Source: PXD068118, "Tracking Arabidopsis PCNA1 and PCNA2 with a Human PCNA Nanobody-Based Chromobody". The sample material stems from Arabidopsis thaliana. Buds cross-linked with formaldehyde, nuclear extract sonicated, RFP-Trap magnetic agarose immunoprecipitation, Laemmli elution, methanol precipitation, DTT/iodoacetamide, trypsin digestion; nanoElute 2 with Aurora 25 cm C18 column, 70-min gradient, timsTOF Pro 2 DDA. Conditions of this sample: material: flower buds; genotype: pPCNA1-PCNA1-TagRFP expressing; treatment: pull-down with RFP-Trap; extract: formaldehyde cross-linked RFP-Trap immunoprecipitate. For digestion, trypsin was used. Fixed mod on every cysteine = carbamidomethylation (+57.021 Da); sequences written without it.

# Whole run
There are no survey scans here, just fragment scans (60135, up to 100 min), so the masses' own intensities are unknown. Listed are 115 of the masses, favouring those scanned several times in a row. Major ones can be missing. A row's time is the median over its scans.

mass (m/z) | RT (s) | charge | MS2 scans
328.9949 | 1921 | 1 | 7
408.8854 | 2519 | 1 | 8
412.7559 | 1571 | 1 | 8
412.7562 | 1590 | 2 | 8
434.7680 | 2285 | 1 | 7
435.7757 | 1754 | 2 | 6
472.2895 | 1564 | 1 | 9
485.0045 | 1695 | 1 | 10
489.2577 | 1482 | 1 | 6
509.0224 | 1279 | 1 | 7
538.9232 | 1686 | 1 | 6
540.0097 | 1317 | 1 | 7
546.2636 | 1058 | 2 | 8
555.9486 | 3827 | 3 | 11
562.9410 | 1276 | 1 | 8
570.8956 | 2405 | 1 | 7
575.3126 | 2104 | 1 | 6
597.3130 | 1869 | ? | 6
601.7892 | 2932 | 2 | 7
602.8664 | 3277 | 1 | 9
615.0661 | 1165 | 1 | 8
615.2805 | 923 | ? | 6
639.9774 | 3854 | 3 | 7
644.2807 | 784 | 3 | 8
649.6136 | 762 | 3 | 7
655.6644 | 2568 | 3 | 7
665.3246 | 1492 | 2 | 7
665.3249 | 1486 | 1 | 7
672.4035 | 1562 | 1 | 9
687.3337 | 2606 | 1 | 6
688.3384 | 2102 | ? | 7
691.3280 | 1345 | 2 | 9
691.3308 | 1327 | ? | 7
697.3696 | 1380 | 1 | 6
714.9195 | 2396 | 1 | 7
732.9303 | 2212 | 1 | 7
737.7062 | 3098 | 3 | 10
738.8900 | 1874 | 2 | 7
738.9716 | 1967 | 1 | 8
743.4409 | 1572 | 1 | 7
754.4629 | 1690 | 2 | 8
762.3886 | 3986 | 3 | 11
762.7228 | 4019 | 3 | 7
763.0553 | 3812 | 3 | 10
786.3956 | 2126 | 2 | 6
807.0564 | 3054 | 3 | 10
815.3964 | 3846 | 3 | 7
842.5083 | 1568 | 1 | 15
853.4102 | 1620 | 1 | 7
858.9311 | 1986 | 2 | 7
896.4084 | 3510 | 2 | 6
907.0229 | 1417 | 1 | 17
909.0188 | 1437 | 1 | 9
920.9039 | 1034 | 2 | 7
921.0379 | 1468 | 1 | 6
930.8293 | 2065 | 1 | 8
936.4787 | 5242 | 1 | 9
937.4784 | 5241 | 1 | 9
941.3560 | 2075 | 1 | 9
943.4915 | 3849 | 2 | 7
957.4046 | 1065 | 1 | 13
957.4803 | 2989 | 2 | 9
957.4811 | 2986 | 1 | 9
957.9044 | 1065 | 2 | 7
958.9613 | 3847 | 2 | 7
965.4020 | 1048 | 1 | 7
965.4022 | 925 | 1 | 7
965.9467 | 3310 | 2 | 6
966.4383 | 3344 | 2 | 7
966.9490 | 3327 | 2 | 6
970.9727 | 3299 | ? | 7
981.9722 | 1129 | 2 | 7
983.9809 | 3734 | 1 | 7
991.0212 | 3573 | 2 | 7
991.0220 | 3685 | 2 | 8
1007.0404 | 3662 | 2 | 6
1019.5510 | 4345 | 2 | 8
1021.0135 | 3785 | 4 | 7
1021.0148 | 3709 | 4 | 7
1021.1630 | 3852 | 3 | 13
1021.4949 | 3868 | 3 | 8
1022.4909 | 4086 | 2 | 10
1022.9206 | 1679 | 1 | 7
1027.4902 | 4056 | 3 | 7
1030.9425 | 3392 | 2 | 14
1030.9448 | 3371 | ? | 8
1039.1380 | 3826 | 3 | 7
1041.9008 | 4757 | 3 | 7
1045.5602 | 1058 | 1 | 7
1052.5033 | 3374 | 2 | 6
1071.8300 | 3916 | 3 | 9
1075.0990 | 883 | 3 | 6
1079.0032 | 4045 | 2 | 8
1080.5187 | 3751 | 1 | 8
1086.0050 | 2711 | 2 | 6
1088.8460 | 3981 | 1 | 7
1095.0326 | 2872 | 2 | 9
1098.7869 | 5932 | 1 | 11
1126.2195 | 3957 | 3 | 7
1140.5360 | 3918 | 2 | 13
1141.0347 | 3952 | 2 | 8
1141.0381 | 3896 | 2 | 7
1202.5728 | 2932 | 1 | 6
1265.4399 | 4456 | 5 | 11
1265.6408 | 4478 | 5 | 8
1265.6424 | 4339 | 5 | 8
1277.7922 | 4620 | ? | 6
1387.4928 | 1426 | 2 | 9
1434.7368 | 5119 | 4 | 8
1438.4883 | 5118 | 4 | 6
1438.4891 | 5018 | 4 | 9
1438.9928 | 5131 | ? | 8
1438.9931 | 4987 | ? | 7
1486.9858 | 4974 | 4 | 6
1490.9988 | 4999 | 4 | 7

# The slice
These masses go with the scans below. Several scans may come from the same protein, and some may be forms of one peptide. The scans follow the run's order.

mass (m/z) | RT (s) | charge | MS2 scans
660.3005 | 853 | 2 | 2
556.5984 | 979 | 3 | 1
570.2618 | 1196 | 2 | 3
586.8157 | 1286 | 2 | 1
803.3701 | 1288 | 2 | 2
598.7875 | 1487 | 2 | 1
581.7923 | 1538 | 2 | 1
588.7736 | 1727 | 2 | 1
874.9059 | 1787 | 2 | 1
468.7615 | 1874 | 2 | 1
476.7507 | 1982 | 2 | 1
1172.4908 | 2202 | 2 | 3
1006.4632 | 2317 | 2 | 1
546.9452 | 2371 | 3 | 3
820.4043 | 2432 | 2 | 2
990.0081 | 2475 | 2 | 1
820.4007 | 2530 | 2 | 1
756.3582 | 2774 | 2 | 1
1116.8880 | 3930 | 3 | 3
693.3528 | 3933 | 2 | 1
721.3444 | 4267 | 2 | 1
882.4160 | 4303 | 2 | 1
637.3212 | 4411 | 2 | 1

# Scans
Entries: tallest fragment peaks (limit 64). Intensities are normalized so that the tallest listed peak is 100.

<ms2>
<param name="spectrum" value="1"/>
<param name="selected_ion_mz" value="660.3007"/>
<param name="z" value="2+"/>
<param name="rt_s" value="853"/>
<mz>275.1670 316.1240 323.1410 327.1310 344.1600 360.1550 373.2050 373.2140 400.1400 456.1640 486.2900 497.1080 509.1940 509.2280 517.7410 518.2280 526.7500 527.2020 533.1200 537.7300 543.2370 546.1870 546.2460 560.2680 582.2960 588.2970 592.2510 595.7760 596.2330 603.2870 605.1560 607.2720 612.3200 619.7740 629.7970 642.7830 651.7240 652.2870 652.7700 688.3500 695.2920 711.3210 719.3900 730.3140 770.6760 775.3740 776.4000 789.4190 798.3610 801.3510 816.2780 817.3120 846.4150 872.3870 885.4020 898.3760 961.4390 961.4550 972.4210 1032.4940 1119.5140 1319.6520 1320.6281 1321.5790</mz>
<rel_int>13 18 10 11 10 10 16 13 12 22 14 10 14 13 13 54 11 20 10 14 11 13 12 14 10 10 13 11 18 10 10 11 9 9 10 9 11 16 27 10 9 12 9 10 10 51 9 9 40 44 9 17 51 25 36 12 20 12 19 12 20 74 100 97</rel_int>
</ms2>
Annotated peaks:
y3 +PEK	373.2050
y4 +L	486.2900
y6 +SD	688.3500
y7 +S	775.3740
y8 +A	846.4150
y9 +D	961.4550
y10 +A	1032.4940
y11 +S	1119.5140
y11(2+)	560.2680
y12(2+) +A	595.7760
b5-H2O	456.1640
b6-H2O	527.2020
Best candidate: EASADASSDLPEK 0.99

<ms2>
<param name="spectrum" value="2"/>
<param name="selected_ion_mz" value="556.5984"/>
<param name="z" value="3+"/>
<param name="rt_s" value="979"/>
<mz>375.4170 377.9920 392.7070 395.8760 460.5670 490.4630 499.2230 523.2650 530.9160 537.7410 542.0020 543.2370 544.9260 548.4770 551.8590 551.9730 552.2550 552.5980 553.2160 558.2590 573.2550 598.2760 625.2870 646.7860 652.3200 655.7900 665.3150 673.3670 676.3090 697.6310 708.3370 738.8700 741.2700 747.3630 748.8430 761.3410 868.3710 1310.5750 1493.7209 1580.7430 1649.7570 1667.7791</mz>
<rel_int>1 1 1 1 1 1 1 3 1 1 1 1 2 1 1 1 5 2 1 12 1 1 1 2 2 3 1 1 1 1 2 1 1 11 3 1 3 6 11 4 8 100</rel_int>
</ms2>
Annotated peaks: no assignments
Best candidate: no confident match

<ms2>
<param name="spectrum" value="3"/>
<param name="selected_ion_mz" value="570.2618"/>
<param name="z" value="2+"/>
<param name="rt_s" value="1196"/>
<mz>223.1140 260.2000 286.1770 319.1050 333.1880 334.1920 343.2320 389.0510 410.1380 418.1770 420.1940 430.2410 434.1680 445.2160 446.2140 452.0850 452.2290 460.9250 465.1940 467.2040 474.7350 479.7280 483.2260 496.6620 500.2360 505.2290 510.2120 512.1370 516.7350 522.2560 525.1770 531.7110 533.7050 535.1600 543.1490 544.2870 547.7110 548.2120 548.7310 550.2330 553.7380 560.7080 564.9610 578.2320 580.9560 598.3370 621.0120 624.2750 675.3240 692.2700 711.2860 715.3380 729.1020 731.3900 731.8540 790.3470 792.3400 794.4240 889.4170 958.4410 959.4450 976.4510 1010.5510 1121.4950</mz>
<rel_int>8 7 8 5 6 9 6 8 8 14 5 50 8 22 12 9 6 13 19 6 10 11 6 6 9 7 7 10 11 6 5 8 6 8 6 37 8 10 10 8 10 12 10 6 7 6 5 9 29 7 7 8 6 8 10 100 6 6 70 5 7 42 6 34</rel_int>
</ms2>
Annotated peaks:
y3 +GTR	333.1880
y4 +P	430.2410
y5 +N	544.2870
y6 +M	675.3240
y7 +D	790.3470
y8 +V	889.4170
y8(2+)	445.2160
y9 +S	976.4510
b4	465.1940
y9-H2O	958.4410
y9-H2O(2+)	479.7280
b5-H2O	578.2320
b6-H2O	692.2700
Best candidate: YSVDMNPGTR 0.99

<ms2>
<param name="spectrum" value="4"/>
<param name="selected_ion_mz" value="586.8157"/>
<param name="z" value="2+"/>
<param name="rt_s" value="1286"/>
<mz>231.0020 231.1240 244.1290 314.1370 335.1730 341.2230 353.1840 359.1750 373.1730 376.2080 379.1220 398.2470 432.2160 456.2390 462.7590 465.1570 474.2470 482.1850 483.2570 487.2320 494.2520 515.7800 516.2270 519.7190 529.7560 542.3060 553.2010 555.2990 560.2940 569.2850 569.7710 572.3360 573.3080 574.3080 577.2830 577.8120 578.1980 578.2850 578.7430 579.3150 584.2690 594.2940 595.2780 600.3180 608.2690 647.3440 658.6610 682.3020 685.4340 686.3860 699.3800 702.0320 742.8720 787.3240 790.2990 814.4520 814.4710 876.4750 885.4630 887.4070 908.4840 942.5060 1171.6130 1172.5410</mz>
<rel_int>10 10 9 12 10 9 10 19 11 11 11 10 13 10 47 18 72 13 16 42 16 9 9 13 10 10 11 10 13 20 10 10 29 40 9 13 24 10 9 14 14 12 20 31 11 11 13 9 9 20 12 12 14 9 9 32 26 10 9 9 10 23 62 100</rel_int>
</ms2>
Annotated peaks:
y5	474.2470
y6 +V	573.3080
y7 +L	686.3860
y8 +Q	814.4520
y9 +Q	942.5060
b3 +MVQ	359.1750
b4 +Q	487.2320
b5 +L	600.3180
b6 +V	699.3800
p-H2O(2+)	577.8120
Best candidate: MVQQLVGGANR 0.99

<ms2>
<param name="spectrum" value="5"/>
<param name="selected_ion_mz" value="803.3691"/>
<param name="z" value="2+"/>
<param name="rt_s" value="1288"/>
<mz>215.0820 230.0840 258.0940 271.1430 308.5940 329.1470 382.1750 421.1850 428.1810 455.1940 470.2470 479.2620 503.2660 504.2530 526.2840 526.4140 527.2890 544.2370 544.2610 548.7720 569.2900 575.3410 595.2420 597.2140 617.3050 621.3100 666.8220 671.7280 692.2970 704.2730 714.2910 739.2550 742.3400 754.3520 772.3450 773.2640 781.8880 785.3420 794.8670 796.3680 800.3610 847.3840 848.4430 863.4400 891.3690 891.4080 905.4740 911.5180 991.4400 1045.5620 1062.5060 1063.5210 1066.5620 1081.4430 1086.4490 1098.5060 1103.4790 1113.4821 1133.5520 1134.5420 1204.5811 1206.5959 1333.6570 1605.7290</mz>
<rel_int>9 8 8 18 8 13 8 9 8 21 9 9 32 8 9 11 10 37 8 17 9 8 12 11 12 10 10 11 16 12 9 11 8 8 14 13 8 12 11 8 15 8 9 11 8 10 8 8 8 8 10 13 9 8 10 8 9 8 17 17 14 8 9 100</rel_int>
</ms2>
Annotated peaks:
y4	503.2660
y5 +N	617.3050
y9	1062.5060
y10 +A	1133.5520
y11 +A	1204.5811
y12(2+) +Q	666.8220
b6	544.2370
b7 +C	704.2730
b11	1103.4790
b5-H2O	455.1940
b11-NH3	1086.4490
p-NH3(2+)	794.8670
p	1605.7290
int. EQA	329.1470
Best candidate: GSEQAACVSVNPVCK 0.99

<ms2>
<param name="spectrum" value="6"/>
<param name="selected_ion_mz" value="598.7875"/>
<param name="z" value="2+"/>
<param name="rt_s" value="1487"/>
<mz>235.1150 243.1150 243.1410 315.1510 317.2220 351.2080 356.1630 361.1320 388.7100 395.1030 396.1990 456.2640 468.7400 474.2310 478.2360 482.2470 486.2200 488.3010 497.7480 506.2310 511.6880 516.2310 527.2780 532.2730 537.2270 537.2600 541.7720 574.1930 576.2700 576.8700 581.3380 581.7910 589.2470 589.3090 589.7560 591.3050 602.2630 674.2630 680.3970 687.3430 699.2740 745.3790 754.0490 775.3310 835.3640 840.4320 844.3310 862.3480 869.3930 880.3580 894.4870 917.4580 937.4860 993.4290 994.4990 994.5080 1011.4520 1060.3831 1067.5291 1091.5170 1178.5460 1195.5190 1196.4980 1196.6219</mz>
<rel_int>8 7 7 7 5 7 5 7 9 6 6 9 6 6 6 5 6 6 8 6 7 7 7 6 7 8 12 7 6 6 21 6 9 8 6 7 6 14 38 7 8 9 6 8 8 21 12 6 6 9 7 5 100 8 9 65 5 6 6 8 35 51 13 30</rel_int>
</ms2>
Annotated peaks:
y3 +IGK	317.2220
y5 +TY	581.3380
y6 +V	680.3970
y7 +C	840.4320
y8 +P	937.4860
y9 +G	994.4990
y9(2+)	497.7480
b8	880.3580
b9 +I	993.4290
y10-H2O(2+)	532.2730
b7-H2O	699.2740
b8-H2O	862.3480
Best candidate: DSGPCVTYIGK 0.99

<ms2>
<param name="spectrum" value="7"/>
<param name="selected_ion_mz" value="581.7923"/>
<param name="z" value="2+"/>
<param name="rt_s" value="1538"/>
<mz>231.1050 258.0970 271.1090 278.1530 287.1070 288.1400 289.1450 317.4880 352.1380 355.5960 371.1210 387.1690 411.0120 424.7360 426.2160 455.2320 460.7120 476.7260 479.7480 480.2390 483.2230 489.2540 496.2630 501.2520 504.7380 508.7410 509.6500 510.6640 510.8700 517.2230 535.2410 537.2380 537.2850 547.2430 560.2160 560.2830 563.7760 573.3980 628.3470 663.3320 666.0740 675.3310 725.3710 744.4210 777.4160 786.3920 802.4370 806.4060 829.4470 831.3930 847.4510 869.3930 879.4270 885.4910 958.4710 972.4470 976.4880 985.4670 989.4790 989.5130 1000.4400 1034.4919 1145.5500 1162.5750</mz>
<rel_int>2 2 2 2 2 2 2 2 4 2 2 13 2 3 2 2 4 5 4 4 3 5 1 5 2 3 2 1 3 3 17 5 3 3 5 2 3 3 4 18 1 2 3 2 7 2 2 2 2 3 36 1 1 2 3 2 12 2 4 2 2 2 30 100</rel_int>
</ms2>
Annotated peaks:
y2 +MK	278.1530
y4 +PC	535.2410
y5 +K	663.3320
y7 +AL	847.4510
y8 +E	976.4880
b3 +WEA	387.1690
b5 +LK	628.3470
b8(2+) +PCM	508.7410
y4-H2O	517.2230
y8-H2O	958.4710
y8-H2O(2+)	479.7480
y8-NH3(2+)	480.2390
a2	288.1400
p	1162.5750
Best candidate: WEALKPCMK 0.99

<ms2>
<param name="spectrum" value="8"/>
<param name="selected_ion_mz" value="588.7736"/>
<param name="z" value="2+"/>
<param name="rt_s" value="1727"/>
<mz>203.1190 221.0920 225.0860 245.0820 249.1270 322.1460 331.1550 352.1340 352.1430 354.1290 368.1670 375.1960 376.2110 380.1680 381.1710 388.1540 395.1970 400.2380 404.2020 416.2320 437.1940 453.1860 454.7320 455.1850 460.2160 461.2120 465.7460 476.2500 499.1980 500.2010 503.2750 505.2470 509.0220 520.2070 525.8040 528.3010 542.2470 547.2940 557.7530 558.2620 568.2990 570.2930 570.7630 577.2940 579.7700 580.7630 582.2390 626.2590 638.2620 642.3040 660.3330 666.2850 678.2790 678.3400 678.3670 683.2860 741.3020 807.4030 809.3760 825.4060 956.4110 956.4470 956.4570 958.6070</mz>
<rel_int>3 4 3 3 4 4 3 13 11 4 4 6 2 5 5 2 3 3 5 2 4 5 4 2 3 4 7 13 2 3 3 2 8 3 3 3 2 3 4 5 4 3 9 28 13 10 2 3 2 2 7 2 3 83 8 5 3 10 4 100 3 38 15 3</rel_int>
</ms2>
Annotated peaks:
y3 +AER	375.1960
y4 +T	476.2500
y5 +T	577.2940
y6 +T	678.3400
y7 +F	825.4060
y8 +M	956.4470
b2 +GY	221.0920
b3 +M	352.1340
b4 +F	499.1980
y6-H2O	660.3330
y6-NH3(2+)	331.1550
y7-H2O	807.4030
y7-H2O(2+)	404.2020
b5-H2O	582.2390
b6-H2O	683.2860
p-H2O(2+)	579.7700
Best candidate: GYMFTTTAER 0.99

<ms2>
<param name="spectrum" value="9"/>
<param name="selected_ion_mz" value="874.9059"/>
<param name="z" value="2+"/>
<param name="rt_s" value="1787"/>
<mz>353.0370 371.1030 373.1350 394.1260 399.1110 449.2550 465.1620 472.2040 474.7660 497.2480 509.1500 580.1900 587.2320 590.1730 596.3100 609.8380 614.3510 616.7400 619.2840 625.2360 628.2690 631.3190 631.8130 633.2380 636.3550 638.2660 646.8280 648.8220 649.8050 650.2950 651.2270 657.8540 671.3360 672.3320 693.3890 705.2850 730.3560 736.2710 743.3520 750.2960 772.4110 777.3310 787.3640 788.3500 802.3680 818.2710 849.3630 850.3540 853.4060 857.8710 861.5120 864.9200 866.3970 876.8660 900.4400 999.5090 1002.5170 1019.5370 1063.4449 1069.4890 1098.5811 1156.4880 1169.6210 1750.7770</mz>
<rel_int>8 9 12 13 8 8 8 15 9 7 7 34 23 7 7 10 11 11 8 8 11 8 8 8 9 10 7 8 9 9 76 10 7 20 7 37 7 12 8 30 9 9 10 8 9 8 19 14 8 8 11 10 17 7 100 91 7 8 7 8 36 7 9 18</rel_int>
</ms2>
Annotated peaks:
y6	672.3320
y7 +D	787.3640
y8 +I	900.4400
y9 +V	999.5090
y10 +V	1098.5811
y11 +A	1169.6210
b3 +YDD	394.1260
b4 +N(deam)	509.1500
b5 +A	580.1900
b6 +A	651.2270
b7 +V	750.2960
b8 +V	849.3630
p-NH3(2+)	866.3970
int. DQE	373.1350
Best candidate: YDDN(deam)AAVVIDQEGNPK 0.99

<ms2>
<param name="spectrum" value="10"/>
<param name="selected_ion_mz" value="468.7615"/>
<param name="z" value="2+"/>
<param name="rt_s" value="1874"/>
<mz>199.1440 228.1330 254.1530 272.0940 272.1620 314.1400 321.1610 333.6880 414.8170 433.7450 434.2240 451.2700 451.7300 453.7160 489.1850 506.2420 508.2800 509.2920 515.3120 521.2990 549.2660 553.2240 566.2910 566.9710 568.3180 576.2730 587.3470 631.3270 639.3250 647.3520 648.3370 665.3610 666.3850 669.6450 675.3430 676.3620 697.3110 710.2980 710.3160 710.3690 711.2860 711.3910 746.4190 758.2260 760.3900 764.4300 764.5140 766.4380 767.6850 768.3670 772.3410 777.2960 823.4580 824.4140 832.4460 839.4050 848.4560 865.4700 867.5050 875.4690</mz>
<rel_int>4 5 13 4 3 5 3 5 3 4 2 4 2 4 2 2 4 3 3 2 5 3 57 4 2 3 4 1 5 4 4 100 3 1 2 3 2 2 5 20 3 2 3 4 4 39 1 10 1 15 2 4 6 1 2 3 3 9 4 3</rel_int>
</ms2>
Annotated peaks:
y3 +LYR	451.2700
y4 +D	566.2910
y5 +V	665.3610
y6 +V	764.4300
y7 +T	865.4700
b3 +ATV	272.1620
y2-NH3	321.1610
y4-NH3	549.2660
y5-H2O	647.3520
y5-NH3	648.3370
y6-H2O	746.4190
y7-NH3	848.4560
b3-H2O	254.1530
int. VV	199.1440
Best candidate: ATVVDLYR 0.99

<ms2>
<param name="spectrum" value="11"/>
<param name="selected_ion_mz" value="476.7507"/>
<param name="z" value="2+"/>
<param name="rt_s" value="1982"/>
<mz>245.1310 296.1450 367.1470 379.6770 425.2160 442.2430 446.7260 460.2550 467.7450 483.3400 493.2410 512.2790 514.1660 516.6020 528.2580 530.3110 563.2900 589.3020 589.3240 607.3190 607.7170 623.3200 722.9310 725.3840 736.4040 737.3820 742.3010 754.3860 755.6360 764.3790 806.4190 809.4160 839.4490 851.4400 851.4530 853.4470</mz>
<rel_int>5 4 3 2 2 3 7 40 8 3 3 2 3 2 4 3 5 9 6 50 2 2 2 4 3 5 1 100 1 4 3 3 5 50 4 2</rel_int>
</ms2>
Annotated peaks:
y4	460.2550
y5 +F	607.3190
y6 +F	754.3860
y7 +P	851.4400
b4	493.2410
y4-H2O	442.2430
y5-H2O	589.3020
p-H2O(2+)	467.7450
Best candidate: TPFFTSPR 0.98

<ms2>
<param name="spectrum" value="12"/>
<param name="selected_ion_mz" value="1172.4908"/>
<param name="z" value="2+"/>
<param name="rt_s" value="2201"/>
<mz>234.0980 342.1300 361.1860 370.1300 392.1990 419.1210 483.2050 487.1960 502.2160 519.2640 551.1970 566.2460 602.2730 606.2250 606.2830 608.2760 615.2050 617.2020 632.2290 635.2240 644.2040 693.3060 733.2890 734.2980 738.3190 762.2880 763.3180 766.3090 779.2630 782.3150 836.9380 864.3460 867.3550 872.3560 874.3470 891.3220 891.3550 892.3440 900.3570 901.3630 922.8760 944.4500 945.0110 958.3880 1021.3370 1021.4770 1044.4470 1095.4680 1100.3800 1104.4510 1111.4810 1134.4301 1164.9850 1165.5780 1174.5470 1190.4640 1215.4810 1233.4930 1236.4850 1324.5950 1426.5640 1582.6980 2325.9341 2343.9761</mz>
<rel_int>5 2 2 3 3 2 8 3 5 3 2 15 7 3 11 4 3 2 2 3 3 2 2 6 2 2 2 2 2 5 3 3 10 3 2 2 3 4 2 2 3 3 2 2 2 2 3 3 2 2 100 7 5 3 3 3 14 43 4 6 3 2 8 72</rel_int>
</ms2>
Annotated peaks:
y5	606.2830
y6 +C	766.3090
y7 +T	867.3550
y9 +PF	1111.4810
y11 +NV	1324.5950
y13 +EE	1582.6980
b5	602.2730
b6 +C	762.2880
b7 +E	891.3550
b9 +EN	1134.4301
b10 +V	1233.4930
y4-NH3	502.2160
b3-H2O	370.1300
b4-H2O	483.2050
b10-H2O	1215.4810
a6	734.2980
p	2343.9761
int. CEE	419.1210
Best candidate: EEEITCEENVPFTCSQTDR 0.99

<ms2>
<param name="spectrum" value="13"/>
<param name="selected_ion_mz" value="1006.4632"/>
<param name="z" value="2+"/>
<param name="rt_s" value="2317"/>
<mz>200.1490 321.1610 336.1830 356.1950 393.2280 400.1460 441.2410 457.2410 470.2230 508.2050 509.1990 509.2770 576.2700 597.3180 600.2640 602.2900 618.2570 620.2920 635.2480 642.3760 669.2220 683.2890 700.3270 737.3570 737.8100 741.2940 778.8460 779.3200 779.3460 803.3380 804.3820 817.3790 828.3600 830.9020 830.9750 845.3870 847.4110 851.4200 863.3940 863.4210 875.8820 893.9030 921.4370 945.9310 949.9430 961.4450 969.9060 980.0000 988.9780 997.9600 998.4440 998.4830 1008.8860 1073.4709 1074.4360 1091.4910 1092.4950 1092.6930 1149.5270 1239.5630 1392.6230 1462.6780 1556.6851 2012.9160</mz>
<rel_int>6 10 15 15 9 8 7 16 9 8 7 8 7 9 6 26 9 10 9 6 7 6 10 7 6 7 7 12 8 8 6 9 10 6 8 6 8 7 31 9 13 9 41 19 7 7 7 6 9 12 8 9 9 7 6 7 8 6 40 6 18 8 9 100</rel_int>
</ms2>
Annotated peaks:
y3 +AFR	393.2280
y6 +SEQ	737.3570
y8 +PS	921.4370
y10 +PM	1149.5270
y13 +N(deam)GA	1392.6230
b3 +NLQ	356.1950
b4 +T	457.2410
b5 +Y	620.2920
b8 +N(deam)GA	863.3940
b10 +PM	1091.4910
b5-H2O	602.2900
b8-H2O	845.3870
b10-H2O	1073.4709
b10-NH3	1074.4360
p-NH3(2+)	997.9600
int. QTYN(deam)	508.2050
int. PSSEQA	600.2640
b10 M+1	1092.4950
Best candidate: NLQTYN(deam)GAPMPSSEQAFR 0.85

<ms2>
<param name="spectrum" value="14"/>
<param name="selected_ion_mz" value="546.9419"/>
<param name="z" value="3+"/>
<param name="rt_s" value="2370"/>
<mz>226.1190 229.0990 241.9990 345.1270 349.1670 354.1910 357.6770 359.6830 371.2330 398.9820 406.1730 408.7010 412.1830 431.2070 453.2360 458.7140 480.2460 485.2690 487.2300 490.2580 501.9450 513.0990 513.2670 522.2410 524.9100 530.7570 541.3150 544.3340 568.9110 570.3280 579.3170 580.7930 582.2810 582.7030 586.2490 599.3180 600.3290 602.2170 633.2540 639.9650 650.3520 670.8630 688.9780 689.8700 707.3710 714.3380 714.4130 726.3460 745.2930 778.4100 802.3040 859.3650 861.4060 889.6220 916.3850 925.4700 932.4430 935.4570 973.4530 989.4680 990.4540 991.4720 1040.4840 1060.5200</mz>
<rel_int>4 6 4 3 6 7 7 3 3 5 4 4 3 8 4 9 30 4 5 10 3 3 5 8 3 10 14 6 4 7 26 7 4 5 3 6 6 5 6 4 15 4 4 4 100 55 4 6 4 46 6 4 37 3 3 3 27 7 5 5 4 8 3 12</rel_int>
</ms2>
Annotated peaks:
y4	480.2460
y5 +V	579.3170
y6 +A	650.3520
y7 +G	707.3710
y7(2+)	354.1910
y8 +A	778.4100
y9 +F	925.4700
y10 +D	1040.4840
b3 +KLE	371.2330
b4 +N	485.2690
b5 +N	599.3180
b6 +D	714.3380
b6(2+)	357.6770
b7 +F	861.4060
b7(2+)	431.2070
b8 +A	932.4430
b9 +G	989.4680
b10 +A	1060.5200
b10(2+)	530.7570
b5-NH3	582.2810
b6-NH3(2+)	349.1670
b10-NH3(2+)	522.2410
Best candidate: KLENNDFAGAVFEGK 0.99

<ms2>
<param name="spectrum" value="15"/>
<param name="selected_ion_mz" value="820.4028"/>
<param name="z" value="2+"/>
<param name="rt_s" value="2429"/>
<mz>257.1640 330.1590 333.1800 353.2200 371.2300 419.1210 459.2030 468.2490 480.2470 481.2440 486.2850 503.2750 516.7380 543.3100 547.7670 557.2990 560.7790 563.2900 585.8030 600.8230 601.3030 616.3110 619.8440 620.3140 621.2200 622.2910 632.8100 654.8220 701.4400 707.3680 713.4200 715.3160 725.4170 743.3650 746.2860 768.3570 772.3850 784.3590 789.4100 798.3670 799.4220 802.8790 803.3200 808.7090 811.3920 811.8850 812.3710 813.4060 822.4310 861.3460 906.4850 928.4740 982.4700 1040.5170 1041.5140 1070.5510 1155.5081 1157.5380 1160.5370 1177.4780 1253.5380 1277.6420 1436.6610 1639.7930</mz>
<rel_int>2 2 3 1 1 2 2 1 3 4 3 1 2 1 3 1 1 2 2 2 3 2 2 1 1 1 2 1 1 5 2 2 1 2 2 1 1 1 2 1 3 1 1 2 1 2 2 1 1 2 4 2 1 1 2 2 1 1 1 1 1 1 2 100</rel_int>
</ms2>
Annotated peaks:
y3 +EGK	333.1800
y4 +F	480.2470
y7 +GAV	707.3680
y10 +DFA	1040.5170
b3 +KLE	371.2300
b6 +NN(deam)D	715.3160
b11	1160.5370
b13 +FE	1436.6610
b3-H2O	353.2200
b4-NH3	468.2490
p-H2O(2+)	811.3920
p-NH3(2+)	811.8850
p	1639.7930
Best candidate: KLENN(deam)DFAGAVFEGK 0.40 or KLEN(deam)NDFAGAVFEGK 0.35

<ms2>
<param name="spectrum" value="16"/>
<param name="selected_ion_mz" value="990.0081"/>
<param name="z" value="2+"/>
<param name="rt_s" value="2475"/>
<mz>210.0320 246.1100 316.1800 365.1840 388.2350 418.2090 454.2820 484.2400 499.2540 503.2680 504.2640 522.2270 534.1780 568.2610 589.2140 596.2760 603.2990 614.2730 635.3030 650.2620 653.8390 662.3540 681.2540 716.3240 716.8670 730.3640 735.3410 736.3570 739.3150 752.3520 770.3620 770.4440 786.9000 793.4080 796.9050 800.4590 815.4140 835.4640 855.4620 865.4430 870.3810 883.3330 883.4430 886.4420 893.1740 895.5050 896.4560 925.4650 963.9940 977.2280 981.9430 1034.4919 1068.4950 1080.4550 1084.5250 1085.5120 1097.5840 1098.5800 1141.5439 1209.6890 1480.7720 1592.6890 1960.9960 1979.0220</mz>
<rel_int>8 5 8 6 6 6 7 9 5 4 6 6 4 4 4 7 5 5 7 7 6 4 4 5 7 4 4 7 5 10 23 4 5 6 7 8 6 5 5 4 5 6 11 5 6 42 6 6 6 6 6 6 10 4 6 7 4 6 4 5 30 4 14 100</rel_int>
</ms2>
Annotated peaks:
y3 +NVR	388.2350
y8	895.5050
y14	1480.7720
b5	499.2540
b6 +N(deam)	614.2730
b8 +GV	770.3620
b9 +I	883.4430
b11 +SN	1084.5250
b6-H2O	596.2760
b8-H2O	752.3520
b9-H2O	865.4430
p	1979.0220
Best candidate: LAEGQN(deam)GVISNPPVVDNVR 0.60

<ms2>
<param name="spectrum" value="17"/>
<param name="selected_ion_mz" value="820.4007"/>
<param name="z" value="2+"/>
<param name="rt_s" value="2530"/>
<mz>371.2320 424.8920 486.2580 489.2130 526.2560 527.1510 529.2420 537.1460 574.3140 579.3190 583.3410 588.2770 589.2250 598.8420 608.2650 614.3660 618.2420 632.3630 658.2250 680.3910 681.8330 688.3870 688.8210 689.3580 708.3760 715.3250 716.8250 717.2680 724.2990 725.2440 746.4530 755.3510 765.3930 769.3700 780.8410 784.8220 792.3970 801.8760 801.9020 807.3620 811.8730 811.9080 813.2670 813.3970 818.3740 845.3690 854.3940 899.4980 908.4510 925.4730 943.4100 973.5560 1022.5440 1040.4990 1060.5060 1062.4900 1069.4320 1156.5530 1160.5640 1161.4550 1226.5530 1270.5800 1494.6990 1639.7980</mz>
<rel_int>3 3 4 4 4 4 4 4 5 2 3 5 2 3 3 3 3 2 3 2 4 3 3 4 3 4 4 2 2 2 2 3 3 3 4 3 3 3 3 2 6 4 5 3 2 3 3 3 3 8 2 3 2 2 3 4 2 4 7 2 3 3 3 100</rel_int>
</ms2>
Against scan 14, this peptide measures about 0.98 Da heavier. Shared peaks include that scan's b3, y5, y9 and y10. Shifted by that mass: that scan's b4 to 486.2580, b6 to 715.3250.
Annotated peaks:
y5	579.3190
y9	925.4730
y10 +D	1040.4990
b3 +KLE	371.2320
b4 +N(deam)	486.2580
b6 +ND	715.3250
b11	1160.5640
y7-H2O	689.3580
y9-NH3	908.4510
y14-NH3	1494.6990
b7-NH3	845.3690
p-NH3(2+)	811.8730
p	1639.7980
Best candidate: KLEN(deam)NDFAGAVFEGK 0.60

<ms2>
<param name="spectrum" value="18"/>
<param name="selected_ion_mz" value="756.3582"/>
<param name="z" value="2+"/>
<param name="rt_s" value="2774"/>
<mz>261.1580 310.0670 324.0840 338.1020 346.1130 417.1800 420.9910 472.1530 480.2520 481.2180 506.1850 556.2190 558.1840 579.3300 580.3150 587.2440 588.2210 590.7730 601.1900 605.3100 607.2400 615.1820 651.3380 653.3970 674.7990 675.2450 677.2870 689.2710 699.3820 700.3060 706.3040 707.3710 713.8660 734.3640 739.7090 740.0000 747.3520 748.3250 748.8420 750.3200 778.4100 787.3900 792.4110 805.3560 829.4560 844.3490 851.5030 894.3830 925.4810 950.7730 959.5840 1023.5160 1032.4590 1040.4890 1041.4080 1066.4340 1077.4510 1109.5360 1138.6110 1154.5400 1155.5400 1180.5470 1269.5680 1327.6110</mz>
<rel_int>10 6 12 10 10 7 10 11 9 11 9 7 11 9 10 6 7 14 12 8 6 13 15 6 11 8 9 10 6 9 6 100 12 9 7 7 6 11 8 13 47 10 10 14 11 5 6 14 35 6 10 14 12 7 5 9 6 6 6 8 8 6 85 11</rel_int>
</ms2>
Compared with scan 14, the neutral mass is about 127.10 Da lighter. The peaks in common include scan 14's y4, y7, y8, y9 and y10.
Annotated peaks:
y4	480.2520
y7 +GAV	707.3710
y8 +A	778.4100
y9 +F	925.4810
y10 +D	1040.4890
y11 +N	1154.5400
y12 +N(deam)	1269.5680
b10	1032.4590
b8-H2O	844.3490
p-H2O(2+)	747.3520
y11 M+1	1155.5400
Best candidate: LEN(deam)NDFAGAVFEGK 0.50 or LENN(deam)DFAGAVFEGK 0.45

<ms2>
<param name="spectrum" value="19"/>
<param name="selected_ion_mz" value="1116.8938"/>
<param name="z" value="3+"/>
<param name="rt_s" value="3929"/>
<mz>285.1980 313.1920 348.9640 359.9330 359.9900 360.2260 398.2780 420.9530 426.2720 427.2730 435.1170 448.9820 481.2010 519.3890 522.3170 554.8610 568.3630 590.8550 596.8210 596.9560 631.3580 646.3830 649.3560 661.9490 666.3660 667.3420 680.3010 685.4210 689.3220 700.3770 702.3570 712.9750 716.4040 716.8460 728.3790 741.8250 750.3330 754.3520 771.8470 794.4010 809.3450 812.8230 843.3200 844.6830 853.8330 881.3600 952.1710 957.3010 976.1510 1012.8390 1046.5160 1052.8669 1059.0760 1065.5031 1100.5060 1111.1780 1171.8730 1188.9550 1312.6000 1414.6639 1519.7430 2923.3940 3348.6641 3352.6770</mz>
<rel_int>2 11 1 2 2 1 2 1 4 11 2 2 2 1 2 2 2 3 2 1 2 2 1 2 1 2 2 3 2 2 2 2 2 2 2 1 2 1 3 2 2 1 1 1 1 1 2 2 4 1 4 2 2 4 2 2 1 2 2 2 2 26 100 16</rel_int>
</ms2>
Annotated peaks:
y7	689.3220
y31	2923.3940
b3 +NVV	313.1920
b4 +L	426.2720
y14-NH3	1414.6639
y15-H2O(2+)	771.8470
a4	398.2780
p	3348.6641
Best candidate: NVVLPTGGDAIIAGAAAAPEEIKADAEN(deam)GEAGEAR 0.40

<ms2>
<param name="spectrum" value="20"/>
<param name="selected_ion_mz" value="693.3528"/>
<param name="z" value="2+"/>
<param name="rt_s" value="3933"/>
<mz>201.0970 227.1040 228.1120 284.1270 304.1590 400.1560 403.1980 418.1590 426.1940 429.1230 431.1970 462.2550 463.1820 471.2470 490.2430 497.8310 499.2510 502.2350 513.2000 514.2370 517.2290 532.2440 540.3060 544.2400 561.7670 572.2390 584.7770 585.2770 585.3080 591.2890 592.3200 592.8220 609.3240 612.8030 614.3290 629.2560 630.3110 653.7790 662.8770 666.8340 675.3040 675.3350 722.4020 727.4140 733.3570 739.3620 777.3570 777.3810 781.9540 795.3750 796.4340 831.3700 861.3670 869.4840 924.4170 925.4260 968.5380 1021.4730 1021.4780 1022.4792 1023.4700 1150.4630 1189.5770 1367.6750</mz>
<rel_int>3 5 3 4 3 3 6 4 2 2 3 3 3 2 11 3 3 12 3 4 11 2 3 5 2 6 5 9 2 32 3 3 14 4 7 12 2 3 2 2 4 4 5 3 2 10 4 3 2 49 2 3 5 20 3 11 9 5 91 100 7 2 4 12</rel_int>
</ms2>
Annotated peaks:
y4	462.2550
y5 +F	609.3240
y6 +L	722.4020
y7 +F	869.4840
y8 +V	968.5380
y10(2+) +SQ	592.3200
b4	418.1590
b5 +V	517.2290
b7 +FL	777.3810
y10(2+) M+1	592.8220
Best candidate: SDSQVFLFLN(deam)SK 0.25

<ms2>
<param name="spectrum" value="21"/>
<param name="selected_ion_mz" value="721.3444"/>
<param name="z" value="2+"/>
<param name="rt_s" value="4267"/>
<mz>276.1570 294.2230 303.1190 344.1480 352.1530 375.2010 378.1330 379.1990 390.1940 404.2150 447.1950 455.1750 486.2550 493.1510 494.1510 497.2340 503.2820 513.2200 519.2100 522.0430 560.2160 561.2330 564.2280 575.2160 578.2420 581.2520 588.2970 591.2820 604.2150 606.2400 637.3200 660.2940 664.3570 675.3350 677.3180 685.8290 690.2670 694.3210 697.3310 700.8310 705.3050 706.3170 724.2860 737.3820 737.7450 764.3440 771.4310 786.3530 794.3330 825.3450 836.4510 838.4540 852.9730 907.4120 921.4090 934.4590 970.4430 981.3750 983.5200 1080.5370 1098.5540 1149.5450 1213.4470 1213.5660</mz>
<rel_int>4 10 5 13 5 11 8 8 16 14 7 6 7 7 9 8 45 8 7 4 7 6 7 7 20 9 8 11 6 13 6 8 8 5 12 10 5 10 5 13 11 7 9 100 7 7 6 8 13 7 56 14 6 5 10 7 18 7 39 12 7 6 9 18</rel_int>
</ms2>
Annotated peaks:
y2 +EK	276.1570
y3 +N	390.1940
y4 +I	503.2820
y6 +SF	737.3820
y7 +V	836.4510
y8 +F	983.5200
y9 +D	1098.5540
y10 +D	1213.5660
b3 +DLD	344.1480
b5 +DF	606.2400
b6 +V	705.3050
y4-NH3	486.2550
y9-H2O	1080.5370
b8-H2O	921.4090
a5	578.2420
a6	677.3180
int. FIN	375.2010
Best candidate: DLDDFVSFINEK 0.99

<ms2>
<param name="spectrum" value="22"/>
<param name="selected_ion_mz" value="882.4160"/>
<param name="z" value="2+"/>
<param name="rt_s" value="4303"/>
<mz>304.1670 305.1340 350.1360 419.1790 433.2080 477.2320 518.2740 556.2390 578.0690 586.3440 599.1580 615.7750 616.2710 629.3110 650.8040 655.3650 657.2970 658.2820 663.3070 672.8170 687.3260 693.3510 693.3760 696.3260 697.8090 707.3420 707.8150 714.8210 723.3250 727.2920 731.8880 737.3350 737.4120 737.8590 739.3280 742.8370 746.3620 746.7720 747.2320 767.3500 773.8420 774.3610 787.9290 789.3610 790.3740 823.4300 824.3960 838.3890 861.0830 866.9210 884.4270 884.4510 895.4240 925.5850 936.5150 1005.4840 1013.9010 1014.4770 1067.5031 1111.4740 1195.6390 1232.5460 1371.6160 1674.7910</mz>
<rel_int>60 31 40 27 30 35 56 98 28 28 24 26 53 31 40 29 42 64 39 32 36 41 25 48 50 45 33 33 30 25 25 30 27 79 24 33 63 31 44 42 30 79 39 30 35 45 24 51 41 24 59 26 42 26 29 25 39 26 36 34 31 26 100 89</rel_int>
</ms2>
Annotated peaks:
b4	518.2740
b9	1111.4740
b9(2+)	556.2390
b11 +FI	1371.6160
b14 +FGV	1674.7910
b5-NH3	616.2710
Best candidate: FNKQDFESDFIFGVA 0.30

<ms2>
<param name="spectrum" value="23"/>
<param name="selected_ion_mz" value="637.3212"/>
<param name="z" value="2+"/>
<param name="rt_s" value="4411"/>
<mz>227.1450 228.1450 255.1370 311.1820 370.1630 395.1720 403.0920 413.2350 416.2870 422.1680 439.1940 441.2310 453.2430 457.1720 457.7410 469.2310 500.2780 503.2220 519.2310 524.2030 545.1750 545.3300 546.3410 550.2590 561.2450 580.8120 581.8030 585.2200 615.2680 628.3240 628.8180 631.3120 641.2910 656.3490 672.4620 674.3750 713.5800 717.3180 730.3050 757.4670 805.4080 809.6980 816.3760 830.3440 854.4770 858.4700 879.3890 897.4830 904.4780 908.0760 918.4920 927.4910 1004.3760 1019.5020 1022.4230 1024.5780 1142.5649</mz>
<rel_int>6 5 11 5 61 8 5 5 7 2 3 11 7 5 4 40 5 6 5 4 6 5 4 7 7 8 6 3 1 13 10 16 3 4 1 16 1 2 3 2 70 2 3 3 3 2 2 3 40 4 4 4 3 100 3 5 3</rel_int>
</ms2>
Annotated peaks:
y4	416.2870
y5 +E	545.3300
y6 +E	674.3750
y7 +M	805.4080
y8 +V	904.4780
y9 +D	1019.5020
b2 +(+26)-DL	255.1370
b3 +D	370.1630
b4 +V	469.2310
y6-H2O	656.3490
p-H2O(2+)	628.3240
p-NH3(2+)	628.8180
Best candidate: (+26)-DLDVMEELGVK 0.85

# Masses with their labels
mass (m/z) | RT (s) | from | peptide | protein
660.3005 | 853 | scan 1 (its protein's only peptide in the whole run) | EASADASSDLPEK | MOS11 (rests on one peptide)
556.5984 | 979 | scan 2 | unlabelled | -
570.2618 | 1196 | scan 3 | YSVDMNPGTR | Pyruvate dehydrogenase E1 component subunit alpha (A0A7G2DRX4)
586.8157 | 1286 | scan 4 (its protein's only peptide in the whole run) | MVQQLVGGANR | RH47 (rests on one peptide)
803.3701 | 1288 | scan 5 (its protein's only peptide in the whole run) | GSEQAACVSVNPVCK | RNA-binding protein-like (Q9FJK5) (rests on one peptide)
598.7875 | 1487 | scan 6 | DSGPCVTYIGK | PGD2
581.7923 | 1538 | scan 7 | WEALKPCMK | RPL10
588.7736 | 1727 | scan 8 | GYMFTTTAER | ACT7 (or a close relative)
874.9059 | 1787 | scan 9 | YDDN(deam)AAVVIDQEGNPK | rpl14
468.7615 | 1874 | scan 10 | ATVVDLYR | TGG2
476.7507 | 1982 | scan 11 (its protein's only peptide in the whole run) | TPFFTSPR | APL2 (rests on one peptide)
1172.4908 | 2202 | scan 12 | EEEITCEENVPFTCSQTDR | TGG2
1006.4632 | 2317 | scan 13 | NLQTYN(deam)GAPMPSSEQAFR | RBP45C
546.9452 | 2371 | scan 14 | KLENNDFAGAVFEGK | RPL10
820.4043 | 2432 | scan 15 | KLENN(deam)DFAGAVFEGK (only a guess) | RPL10, if the peptide is right
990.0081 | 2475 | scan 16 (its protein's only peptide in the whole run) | LAEGQN(deam)GVISNPPVVDNVR (uncertain) | IQD2, if the peptide is right (rests on one peptide)
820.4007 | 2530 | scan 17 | KLEN(deam)NDFAGAVFEGK (uncertain) | RPL10, if the peptide is right
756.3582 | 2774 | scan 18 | LEN(deam)NDFAGAVFEGK (site uncertain) | RPL10
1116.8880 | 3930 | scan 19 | NVVLPTGGDAIIAGAAAAPEEIKADAEN(deam)GEAGEAR (only a guess) | CBF5, if the peptide is right
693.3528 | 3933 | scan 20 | SDSQVFLFLN(deam)SK (only a guess) | RPL24B (or a close relative), if the peptide is right
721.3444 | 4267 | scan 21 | DLDDFVSFINEK | PDIL2-1
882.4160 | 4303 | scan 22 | FNKQDFESDFIFGVA (only a guess) | TGG2, if the peptide is right
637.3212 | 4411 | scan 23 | (+26)-DLDVMEELGVK | TGG2

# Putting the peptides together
- Scans 7, 14 and 18: 3 peptides of Large ribosomal subunit protein uL10c (RPL10, Q9FY50). These scans cover residues 108-116 and 144-158 of its 220 residues. Scans 15 and 17 may belong here too.
- Scans 10, 12 and 23: 3 peptides of Myrosinase 2 (TGG2, Q9C5C2). These scans cover residues 31-49, 112-122 and 265-272 of its 547 residues. Scan 22 may belong here too.